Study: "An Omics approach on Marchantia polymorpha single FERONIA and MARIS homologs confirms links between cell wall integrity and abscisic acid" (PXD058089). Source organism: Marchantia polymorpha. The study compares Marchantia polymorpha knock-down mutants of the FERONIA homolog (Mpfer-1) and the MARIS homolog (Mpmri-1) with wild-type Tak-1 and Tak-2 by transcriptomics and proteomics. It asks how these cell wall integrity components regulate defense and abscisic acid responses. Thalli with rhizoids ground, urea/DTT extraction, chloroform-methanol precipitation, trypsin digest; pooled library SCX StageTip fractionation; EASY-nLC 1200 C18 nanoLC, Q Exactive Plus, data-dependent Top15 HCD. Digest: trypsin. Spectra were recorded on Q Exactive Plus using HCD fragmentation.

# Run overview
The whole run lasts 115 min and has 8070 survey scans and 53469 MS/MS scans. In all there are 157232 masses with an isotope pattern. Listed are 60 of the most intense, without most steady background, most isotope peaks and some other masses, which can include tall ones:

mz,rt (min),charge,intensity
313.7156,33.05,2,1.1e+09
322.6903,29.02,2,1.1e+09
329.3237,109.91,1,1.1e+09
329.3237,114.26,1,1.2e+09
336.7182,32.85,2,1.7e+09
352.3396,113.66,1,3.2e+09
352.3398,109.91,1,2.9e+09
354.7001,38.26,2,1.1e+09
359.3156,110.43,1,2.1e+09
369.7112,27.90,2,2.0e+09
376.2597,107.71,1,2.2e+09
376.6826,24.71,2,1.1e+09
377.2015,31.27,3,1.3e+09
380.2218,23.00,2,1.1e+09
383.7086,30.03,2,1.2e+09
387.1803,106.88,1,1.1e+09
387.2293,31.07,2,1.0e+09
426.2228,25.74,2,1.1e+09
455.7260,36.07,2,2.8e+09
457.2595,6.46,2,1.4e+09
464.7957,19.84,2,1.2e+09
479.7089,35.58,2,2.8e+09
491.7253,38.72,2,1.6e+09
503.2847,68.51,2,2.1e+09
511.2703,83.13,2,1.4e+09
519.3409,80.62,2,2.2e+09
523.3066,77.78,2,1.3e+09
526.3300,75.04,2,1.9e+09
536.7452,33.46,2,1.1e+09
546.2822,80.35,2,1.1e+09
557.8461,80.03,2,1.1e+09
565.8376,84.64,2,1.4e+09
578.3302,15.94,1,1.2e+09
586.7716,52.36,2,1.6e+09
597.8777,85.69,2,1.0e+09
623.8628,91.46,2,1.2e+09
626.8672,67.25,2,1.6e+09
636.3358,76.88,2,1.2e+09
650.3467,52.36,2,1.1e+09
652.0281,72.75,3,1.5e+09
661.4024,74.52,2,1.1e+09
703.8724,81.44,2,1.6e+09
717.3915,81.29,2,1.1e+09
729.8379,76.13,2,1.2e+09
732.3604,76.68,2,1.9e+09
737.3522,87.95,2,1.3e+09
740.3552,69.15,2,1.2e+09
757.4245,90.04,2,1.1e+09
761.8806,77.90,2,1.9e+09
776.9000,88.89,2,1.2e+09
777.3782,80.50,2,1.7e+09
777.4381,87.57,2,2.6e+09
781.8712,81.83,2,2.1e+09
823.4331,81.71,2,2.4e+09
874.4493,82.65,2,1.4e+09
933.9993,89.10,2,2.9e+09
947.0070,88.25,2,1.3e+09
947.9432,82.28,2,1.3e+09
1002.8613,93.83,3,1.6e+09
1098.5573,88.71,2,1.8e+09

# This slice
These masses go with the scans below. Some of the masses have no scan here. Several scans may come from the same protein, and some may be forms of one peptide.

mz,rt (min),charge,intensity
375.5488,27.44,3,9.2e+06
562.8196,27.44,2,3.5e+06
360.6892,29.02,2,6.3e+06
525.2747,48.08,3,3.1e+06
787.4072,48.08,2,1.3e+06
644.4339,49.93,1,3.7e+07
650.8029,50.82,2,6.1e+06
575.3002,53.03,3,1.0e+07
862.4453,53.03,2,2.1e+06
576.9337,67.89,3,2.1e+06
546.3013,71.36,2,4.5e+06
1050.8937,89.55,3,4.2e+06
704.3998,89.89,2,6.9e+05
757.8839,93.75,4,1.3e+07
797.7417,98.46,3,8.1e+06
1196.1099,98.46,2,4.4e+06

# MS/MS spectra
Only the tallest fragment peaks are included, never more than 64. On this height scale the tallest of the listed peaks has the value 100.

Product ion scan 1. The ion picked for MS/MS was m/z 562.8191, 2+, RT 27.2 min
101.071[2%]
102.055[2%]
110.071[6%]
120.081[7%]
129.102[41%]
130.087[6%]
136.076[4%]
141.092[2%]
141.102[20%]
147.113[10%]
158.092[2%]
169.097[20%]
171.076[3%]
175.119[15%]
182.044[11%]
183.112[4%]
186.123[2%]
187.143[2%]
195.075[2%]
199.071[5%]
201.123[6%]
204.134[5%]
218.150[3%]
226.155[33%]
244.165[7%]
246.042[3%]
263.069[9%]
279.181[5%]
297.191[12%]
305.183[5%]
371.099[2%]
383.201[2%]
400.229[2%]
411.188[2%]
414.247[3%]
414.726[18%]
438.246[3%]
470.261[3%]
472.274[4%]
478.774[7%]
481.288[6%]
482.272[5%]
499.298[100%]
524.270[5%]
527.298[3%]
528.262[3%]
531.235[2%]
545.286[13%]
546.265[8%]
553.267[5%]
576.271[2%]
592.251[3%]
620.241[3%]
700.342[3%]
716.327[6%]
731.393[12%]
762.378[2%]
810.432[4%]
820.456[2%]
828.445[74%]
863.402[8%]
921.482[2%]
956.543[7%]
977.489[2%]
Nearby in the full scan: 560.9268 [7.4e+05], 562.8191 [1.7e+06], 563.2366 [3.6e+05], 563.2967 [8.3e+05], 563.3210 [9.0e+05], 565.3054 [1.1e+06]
Possible sequences:
#1 APKPPSEITGK | confident, 99%
Matched peaks:
102.055	imm. E
129.102	y1-H2O
130.087	y1-NH3
141.102	a2
147.113	y1
169.097	b2
186.123	y2-H2O
204.134	y2
279.181	b3-H2O
297.191	b3
305.183	y3
411.188	internal-PPSE
414.726	y8++
470.261	y9-NH3++
478.774	y9++
524.270	internal-PPSEI
527.298	y10++
528.262	internal-PSEIT
731.393	y7
810.432	y8-H2O
820.456	b8
828.445	y8
956.543	y9

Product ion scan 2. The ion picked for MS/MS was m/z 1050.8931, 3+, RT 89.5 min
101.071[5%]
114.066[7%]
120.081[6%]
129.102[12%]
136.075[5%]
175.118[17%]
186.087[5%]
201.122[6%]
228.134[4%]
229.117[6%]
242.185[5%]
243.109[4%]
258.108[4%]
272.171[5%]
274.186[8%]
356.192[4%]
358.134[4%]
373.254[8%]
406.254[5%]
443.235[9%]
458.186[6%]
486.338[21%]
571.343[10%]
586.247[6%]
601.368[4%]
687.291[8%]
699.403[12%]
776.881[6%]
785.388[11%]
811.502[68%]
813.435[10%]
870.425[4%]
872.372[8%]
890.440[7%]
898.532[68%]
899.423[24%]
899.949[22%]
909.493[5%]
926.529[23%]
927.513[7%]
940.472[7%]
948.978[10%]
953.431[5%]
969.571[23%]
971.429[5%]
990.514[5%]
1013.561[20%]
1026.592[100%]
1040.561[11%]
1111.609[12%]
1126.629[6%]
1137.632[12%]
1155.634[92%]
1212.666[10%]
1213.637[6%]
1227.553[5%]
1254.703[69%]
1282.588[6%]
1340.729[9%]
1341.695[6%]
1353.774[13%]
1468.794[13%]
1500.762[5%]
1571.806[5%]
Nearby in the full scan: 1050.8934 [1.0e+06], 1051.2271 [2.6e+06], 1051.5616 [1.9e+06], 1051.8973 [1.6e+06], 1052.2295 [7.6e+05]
Possible sequences:
#1 LKDTIQNINATQGGDLDVVEGASPLDLVVR | confident, 99%
Matched peaks:
101.071	imm. Q
175.118	y1
186.087	internal-NA
201.122	internal-DL-CO
228.134	internal-NI
229.117	internal-DL
242.185	b2
243.109	internal-QN
258.108	internal-EGA
274.186	y2
356.192	internal-IQN
358.134	internal-QGGD
373.254	y3
406.254	y7++
486.338	y4
571.343	b5
601.368	y5
699.403	b6
776.881	b15-NH3++
785.388	b15++
811.502	y7
890.440	b17-H2O++
898.532	y8
909.493	b8-NH3
926.529	b8
940.472	b18-NH3++
948.978	b18++
969.571	y9
1026.592	y10
1040.561	b9
1111.609	b10
1137.632	y11-H2O
1155.634	y11
1212.666	b11
1254.703	y12
1353.774	y13
1468.794	y14

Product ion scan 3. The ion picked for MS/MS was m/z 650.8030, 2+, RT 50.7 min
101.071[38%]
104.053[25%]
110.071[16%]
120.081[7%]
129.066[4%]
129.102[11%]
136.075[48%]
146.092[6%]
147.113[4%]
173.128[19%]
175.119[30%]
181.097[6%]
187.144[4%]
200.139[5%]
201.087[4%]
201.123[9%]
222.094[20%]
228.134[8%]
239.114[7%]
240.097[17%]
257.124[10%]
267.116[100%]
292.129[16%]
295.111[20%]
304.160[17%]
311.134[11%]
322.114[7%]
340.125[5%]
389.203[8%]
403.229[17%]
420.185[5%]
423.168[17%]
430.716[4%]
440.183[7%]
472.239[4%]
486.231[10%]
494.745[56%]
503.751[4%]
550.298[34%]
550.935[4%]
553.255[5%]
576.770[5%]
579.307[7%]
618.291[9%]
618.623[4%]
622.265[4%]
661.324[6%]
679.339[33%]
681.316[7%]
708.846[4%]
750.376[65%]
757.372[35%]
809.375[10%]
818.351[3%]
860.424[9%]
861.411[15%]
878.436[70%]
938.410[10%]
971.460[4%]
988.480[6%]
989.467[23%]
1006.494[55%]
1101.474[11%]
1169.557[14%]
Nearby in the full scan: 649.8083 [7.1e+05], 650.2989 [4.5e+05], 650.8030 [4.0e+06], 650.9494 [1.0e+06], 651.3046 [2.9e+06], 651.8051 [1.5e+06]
Possible sequences:
#1 MYQQAEFVER | confident, 99%
Matched peaks:
101.071	imm. Q
104.053	imm. M
120.081	imm. F
136.075	imm. Y
175.119	y1
201.087	internal-AE
257.124	internal-QQ
267.116	a2
292.129	internal-YQ
295.111	b2
304.160	y2
403.229	y3
420.185	internal-YQQ
423.168	b3
430.716	y7-H2O++
494.745	y8-H2O++
503.751	y8++
550.298	y4
576.770	y9-NH3++
622.265	b5
661.324	y5-H2O
679.339	y5
750.376	y6
860.424	y7-H2O
861.411	y7-NH3
878.436	y7
988.480	y8-H2O
989.467	y8-NH3
1006.494	y8
1169.557	y9

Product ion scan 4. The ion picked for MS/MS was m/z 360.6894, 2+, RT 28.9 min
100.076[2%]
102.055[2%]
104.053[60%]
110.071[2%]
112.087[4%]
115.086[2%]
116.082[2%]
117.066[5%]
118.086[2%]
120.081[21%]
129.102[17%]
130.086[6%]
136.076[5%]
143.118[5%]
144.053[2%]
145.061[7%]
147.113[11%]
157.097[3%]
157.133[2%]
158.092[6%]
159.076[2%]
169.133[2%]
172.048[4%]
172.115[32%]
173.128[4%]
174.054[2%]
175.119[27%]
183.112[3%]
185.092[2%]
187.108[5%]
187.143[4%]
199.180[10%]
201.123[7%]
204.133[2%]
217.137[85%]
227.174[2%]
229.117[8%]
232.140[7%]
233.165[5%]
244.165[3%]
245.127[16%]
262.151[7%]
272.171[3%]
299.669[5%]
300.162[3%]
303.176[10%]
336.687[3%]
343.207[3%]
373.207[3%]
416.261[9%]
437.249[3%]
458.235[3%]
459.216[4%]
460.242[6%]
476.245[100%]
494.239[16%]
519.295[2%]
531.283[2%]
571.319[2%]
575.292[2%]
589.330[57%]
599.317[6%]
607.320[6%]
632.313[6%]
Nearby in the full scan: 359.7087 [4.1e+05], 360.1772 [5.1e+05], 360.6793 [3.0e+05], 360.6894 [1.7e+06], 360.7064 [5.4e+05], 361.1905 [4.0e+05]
Possible sequences: unidentified

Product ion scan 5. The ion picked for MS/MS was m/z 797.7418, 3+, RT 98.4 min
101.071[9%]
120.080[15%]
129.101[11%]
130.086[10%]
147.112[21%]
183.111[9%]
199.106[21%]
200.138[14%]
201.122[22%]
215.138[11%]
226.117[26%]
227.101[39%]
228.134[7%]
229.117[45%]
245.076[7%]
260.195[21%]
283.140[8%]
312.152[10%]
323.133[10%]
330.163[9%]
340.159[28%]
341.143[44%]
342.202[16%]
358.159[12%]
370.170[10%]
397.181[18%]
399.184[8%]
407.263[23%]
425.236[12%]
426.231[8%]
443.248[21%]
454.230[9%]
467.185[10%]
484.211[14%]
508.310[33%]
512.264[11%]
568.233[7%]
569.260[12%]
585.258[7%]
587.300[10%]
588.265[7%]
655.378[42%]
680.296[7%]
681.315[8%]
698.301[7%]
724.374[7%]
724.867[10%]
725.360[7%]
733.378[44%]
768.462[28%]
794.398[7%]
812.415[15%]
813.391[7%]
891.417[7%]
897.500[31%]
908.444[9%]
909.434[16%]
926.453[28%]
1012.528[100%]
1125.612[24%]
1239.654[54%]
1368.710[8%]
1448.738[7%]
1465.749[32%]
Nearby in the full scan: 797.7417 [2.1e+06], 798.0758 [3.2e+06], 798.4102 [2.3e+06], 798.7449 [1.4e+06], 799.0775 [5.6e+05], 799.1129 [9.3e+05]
Possible sequences:
#1 LDLTSGPQNPENIDELFTFLK | confident, 99%
Matched peaks:
101.071	imm. Q
120.080	imm. F
129.101	y1-H2O
130.086	y1-NH3
147.112	y1
199.106	internal-PE-CO
200.138	internal-NI-CO
201.122	a2
215.138	internal-LT
226.117	internal-PQ
227.101	internal-PE
228.134	internal-NI
229.117	b2
245.076	internal-DE
260.195	y2
283.140	internal-GPQ
312.152	internal-DLT-H2O
323.133	internal-NPE-H2O
330.163	internal-DLT
340.159	internal-PQN
341.143	internal-NPE
342.202	b3
358.159	internal-IDE
370.170	internal-SGPQ
397.181	internal-GPQN
407.263	y3
425.236	b4-H2O
443.248	b4
454.230	internal-PENI
508.310	y4
512.264	b5-H2O
587.300	b6
655.378	y5
680.296	internal-PQNPEN
724.374	y12-H2O++
724.867	y12-NH3++
733.378	y12++
768.462	y6
794.398	b8-H2O
812.415	b8
897.500	y7
908.444	b9-H2O
909.434	b9-NH3
926.453	b9
1012.528	y8
1125.612	y9
1239.654	y10
1465.749	y12

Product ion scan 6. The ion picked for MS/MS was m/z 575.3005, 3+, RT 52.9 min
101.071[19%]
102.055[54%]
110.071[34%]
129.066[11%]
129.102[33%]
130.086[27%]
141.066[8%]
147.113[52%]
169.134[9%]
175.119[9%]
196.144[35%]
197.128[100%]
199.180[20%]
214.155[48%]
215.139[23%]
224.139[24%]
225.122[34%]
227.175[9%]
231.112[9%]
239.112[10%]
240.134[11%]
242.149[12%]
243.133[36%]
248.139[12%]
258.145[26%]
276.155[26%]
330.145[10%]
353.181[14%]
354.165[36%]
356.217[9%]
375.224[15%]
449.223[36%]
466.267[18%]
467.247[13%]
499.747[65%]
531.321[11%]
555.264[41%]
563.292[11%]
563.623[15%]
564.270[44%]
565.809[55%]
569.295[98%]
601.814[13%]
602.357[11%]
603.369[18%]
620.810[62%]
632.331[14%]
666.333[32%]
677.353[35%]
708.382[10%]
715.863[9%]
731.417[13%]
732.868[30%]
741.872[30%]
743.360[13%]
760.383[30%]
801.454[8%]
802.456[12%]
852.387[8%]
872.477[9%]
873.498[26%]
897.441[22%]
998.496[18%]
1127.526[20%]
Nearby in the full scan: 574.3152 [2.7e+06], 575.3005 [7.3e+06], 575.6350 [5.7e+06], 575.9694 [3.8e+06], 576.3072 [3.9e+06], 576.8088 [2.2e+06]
Possible sequences:
#1 QLELIETHQQEVEK | confident, 99%
Matched peaks:
101.071	a1
102.055	imm. E
110.071	imm. H
129.102	y1-H2O
130.086	y1-NH3
147.113	y1
199.180	internal-LI-CO
214.155	a2
215.139	internal-LE-CO
224.139	b2-H2O
225.122	b2-NH3
227.175	internal-LI
239.112	internal-TH
242.149	b2
243.133	internal-LE
258.145	y2-H2O
276.155	y2
353.181	b3-H2O
354.165	b3-NH3
356.217	internal-LEL
375.224	y3
449.223	y7++
466.267	b4-H2O
467.247	b4-NH3
499.747	y8++
555.264	y9-H2O++
564.270	y9++
569.295	precursor-H2O+++
601.814	b10-H2O++
620.810	y10++
666.333	b11-H2O++
677.353	y11++
715.863	b12-H2O++
732.868	y12-H2O++
741.872	y12++
743.360	y6-NH3
760.383	y6
897.441	y7
998.496	y8
1127.526	y9

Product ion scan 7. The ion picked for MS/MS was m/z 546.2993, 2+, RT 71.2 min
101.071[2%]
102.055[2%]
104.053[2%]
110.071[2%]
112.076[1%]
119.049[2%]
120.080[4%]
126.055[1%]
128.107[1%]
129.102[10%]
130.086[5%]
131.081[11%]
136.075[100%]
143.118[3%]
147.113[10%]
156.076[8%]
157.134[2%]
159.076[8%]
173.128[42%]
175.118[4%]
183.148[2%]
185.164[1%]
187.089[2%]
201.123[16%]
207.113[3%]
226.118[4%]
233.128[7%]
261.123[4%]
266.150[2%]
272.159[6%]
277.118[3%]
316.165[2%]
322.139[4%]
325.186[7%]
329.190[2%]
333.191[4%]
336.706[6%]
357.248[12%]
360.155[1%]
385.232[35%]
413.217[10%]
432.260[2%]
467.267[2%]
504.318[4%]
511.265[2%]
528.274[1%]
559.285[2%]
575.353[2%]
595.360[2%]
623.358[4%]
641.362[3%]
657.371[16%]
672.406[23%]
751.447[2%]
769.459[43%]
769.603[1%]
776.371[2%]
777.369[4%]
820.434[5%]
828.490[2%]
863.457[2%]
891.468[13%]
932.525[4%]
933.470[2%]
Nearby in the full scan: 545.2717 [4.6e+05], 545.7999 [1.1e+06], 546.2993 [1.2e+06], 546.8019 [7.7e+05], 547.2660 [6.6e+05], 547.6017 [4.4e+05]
Possible sequences:
#1 SIAYPQVWK | fairly confident, 85%
Matched peaks:
101.071	imm. Q
129.102	y1-H2O
130.086	y1-NH3
136.075	imm. Y
147.113	y1
173.128	a2
201.123	b2
226.118	internal-PQ
233.128	internal-YP-CO
261.123	internal-YP
272.159	b3
316.165	y2-NH3
325.186	internal-PQV
329.190	y5++
333.191	y2
432.260	y3
511.265	internal-PQVW
657.371	y5
820.434	y6
891.468	y7
Another precursor seems to contribute: SAYPPAFPLK/2 at m/z 545.80, with b2 159.076, b3 322.139, y3 357.248, y4 504.318, y5 575.353, y6 672.406, y7 769.459, y8 932.525

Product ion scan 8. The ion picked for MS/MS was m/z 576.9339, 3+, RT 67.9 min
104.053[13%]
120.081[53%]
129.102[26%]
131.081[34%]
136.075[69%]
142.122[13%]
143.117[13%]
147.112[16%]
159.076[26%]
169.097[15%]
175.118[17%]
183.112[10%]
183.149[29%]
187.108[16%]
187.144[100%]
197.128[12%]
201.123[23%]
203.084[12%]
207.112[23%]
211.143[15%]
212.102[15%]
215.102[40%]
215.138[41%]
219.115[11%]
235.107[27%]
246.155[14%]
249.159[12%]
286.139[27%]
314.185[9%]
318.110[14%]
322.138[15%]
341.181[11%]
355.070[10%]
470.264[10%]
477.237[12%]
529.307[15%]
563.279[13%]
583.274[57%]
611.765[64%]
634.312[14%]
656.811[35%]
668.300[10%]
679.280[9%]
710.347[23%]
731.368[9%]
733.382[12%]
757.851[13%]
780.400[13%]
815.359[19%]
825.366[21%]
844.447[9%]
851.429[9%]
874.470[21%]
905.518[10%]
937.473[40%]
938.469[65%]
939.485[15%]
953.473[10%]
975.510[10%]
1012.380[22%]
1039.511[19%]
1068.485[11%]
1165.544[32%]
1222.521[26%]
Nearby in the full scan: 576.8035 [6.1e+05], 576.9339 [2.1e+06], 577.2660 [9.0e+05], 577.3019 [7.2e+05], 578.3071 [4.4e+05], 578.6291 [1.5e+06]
Possible sequences:
#1 VDAMFPDKDFSTEAR | confident, 99%
Matched peaks:
104.053	imm. M
120.081	imm. F
175.118	y1
187.108	a2
215.102	b2
246.155	y2
286.139	b3
318.110	internal-DAM
341.181	internal-PDK
477.237	y8++
563.279	y5
583.274	y10++
656.811	y11++
710.347	y6
757.851	y13++
815.359	y14++
825.366	y7
953.473	y8
1068.485	y9
1165.544	y10
Another precursor seems to contribute: ITSAELM[Oxidation]MLK/2 at m/z 576.80, with y1 147.112, b2 215.138, y6 780.400, y7 851.429, y8 938.469, y9 1039.511

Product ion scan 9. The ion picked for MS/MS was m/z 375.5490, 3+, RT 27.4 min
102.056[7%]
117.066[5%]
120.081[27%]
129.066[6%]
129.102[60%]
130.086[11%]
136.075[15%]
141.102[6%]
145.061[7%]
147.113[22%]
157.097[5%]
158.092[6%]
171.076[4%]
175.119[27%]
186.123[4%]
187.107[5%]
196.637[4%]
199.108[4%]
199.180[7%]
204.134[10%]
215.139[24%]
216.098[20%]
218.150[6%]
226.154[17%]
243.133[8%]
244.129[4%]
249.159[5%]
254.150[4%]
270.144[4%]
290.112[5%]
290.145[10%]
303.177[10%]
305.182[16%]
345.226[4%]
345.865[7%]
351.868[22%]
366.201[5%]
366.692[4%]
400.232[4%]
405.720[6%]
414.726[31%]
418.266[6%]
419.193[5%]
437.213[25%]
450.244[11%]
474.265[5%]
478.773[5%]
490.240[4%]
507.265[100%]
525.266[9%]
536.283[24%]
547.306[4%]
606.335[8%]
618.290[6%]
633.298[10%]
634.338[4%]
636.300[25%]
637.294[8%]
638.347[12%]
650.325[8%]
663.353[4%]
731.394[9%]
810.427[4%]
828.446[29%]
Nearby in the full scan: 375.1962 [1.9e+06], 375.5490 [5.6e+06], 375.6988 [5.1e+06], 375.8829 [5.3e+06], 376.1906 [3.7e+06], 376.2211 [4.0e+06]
Same neutral mass as scan 1, in a different charge state and at about the same time. The peaks in common include that scan's y1, y2, y3, y7, y8, y8++ and y9++.
Possible sequences:
#1 APKPPSEITGK | confident, 99%
Matched peaks:
102.056	imm. E
129.102	y1-H2O
130.086	y1-NH3
141.102	a2
147.113	y1
186.123	y2-H2O
187.107	y2-NH3
204.134	y2
305.182	y3
351.868	y10+++
366.201	y7++
405.720	y8-H2O++
414.726	y8++
418.266	y4
478.773	y9++
547.306	y5
634.338	y6
731.394	y7
810.427	y8-H2O
828.446	y8

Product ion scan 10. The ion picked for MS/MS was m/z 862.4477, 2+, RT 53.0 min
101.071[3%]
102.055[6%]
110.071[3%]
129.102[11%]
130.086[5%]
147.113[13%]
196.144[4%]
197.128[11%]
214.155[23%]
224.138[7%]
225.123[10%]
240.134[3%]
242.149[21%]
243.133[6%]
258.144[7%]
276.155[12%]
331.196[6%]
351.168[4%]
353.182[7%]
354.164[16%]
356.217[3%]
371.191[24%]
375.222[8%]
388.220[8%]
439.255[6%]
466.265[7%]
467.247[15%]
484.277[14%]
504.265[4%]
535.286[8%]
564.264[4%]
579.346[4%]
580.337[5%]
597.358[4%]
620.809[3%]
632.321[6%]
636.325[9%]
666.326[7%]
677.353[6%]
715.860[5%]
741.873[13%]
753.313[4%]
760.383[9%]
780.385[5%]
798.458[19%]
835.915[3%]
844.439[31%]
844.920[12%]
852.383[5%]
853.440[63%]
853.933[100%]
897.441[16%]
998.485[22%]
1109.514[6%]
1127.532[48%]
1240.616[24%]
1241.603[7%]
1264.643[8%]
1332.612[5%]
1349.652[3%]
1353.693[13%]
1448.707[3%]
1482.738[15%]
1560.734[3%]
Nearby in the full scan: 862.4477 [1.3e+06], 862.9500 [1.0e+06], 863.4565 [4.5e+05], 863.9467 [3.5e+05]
Same neutral mass as scan 6, in a different charge state and at about the same time. The peaks in common include that scan's y6, y7, y8, y9, y9++, y10++, y11++ and y12++.
Possible sequences:
#1 QLELIETHQQEVEK | confident, 99%
Matched peaks:
101.071	a1
102.055	imm. E
110.071	imm. H
129.102	y1-H2O
130.086	y1-NH3
147.113	y1
214.155	a2
224.138	b2-H2O
225.123	b2-NH3
242.149	b2
243.133	internal-LE
258.144	y2-H2O
276.155	y2
353.182	b3-H2O
354.164	b3-NH3
356.217	internal-LEL
371.191	b3
375.222	y3
466.265	b4-H2O
467.247	b4-NH3
484.277	b4
504.265	y4
564.264	y9++
579.346	b5-H2O
580.337	b5-NH3
597.358	b5
620.809	y10++
632.321	y5
666.326	b11-H2O++
677.353	y11++
715.860	b12-H2O++
741.873	y12++
760.383	y6
780.385	b13-H2O++
853.440	precursor-H2O++
853.933	precursor-NH3++
897.441	y7
998.485	y8
1109.514	y9-H2O
1127.532	y9
1240.616	y10
1349.652	b11
1353.693	y11
1482.738	y12
1560.734	b13-NH3

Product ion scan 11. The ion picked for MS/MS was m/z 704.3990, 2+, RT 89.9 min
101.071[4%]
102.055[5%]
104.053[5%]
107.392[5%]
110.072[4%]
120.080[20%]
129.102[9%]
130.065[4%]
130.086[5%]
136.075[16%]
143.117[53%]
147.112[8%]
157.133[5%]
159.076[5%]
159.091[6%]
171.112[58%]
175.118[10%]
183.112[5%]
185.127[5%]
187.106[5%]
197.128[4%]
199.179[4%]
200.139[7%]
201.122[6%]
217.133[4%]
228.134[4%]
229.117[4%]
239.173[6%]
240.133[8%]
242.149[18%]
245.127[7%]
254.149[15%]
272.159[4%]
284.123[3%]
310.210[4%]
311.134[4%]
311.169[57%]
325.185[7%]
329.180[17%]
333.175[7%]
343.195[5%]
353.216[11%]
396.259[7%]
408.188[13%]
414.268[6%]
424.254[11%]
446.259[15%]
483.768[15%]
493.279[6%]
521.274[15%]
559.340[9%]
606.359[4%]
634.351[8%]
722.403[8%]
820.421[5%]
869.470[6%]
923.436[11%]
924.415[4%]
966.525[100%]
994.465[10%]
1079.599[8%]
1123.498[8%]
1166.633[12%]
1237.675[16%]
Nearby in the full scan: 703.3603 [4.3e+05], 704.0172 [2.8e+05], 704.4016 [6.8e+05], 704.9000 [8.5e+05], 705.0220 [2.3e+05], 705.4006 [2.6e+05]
Possible sequences:
#1 AVASIPFYLLGEK | confident, 99%
Matched peaks:
102.055	imm. E
120.080	imm. F
129.102	y1-H2O
130.086	y1-NH3
136.075	imm. Y
143.117	a2
147.112	y1
159.076	internal-AS
171.112	b2
183.112	internal-SI-H2O
201.122	internal-SI
217.133	internal-PF-CO
242.149	b3
245.127	internal-PF
254.149	internal-ASI-H2O
272.159	internal-ASI
311.134	internal-FY
311.169	b4-H2O
329.180	b4
333.175	y3
408.188	internal-PFY
424.254	b5-H2O
446.259	y4
483.768	y8++
521.274	internal-IPFY
559.340	y5
634.351	internal-PFYLL
722.403	y6
869.470	y7
966.525	y8
1079.599	y9
1166.633	y10
1237.675	y11

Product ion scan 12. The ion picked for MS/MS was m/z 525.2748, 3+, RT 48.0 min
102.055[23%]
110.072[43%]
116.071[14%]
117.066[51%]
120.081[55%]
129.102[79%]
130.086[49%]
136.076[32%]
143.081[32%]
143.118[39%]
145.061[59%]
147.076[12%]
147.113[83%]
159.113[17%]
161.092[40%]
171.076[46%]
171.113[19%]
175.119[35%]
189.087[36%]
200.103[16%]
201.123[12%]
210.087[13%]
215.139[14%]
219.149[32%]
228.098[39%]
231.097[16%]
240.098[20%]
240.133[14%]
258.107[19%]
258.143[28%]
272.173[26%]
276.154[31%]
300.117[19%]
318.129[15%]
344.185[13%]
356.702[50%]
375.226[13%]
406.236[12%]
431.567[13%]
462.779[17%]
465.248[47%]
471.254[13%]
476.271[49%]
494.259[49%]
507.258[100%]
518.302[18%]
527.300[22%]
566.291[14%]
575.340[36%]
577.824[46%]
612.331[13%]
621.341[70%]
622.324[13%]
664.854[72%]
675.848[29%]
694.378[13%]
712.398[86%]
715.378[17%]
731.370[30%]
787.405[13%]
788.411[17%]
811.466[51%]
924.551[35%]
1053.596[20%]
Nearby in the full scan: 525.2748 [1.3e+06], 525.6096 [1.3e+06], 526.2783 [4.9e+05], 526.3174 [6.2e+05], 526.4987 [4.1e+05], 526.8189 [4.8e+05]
Possible sequences:
#1 GSTSSTELVHVTVEK | confident, 99%
Matched peaks:
102.055	imm. E
110.072	imm. H
117.066	a2
129.102	y1-H2O
130.086	y1-NH3
145.061	b2
147.113	y1
161.092	internal-ST-CO
171.076	internal-ST-H2O
189.087	internal-ST
201.123	internal-VT
228.098	b3-H2O
231.097	internal-TE
258.143	y2-H2O
276.154	y2
300.117	internal-STE-H2O
318.129	internal-STE
356.702	y6++
375.226	y3
406.236	y7++
462.779	y8++
476.271	y4
527.300	y9++
575.340	y5
577.824	y10++
612.331	y11-H2O++
621.341	y11++
664.854	y12++
712.398	y6
715.378	y13++
787.405	precursor++
811.466	y7
924.551	y8
1053.596	y9

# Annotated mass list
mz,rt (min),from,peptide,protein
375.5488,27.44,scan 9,APKPPSEITGK,Nucleoporin NSP1-like C-terminal domain-containing protein (A0A176VWN8)
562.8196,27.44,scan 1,APKPPSEITGK,Nucleoporin NSP1-like C-terminal domain-containing protein (A0A176VWN8)
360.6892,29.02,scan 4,unknown,-
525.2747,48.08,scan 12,GSTSSTELVHVTVEK,RNA-polymerase II-associated protein 3-like C-terminal domain-containing protein (A0AAF6BJB7)
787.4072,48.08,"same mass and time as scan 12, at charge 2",GSTSSTELVHVTVEK,RNA-polymerase II-associated protein 3-like C-terminal domain-containing protein (A0AAF6BJB7)
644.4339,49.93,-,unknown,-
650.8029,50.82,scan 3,MYQQAEFVER,Nucleoporin NSP1-like C-terminal domain-containing protein (A0A176VWN8)
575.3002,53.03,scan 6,QLELIETHQQEVEK,Nucleoporin NSP1-like C-terminal domain-containing protein (A0A176VWN8)
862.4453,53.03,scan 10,QLELIETHQQEVEK,Nucleoporin NSP1-like C-terminal domain-containing protein (A0A176VWN8)
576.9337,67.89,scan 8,VDAMFPDKDFSTEAR,AP-5 complex subunit zeta-1 (A0A176WIW2)
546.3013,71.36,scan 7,SIAYPQVWK,RNA-polymerase II-associated protein 3-like C-terminal domain-containing protein (A0AAF6BJB7)
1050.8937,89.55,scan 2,LKDTIQNINATQGGDLDVVEGASPLDLVVR,Nucleoporin NSP1-like C-terminal domain-containing protein (A0A176VWN8)
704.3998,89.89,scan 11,AVASIPFYLLGEK,AP-5 complex subunit zeta-1 (A0A176WIW2)
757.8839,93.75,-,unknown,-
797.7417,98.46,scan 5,LDLTSGPQNPENIDELFTFLK,RNA-polymerase II-associated protein 3-like C-terminal domain-containing protein (A0AAF6BJB7)
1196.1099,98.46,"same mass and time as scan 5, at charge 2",LDLTSGPQNPENIDELFTFLK,RNA-polymerase II-associated protein 3-like C-terminal domain-containing protein (A0AAF6BJB7)

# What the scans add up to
- Scans 1, 2, 3, 6, 9 and 10: 4 peptides of Nucleoporin NSP1-like C-terminal domain-containing protein (AXG93_1052s1190, A0A176VWN8). These scans cover residues 549-559, 620-633, 665-674 and 683-712 of its 757 residues.
- Scans 5, 7 and 12: 3 peptides of RNA-polymerase II-associated protein 3-like C-terminal domain-containing protein (Mp_5g17360, A0AAF6BJB7). These scans cover residues 153-173, 202-216 and 251-259 of its 319 residues.
- Scans 8 and 11: 2 peptides of AP-5 complex subunit zeta-1 (AXG93_786s1020, A0A176WIW2). These scans cover residues 348-362 and 559-571 of its 589 residues.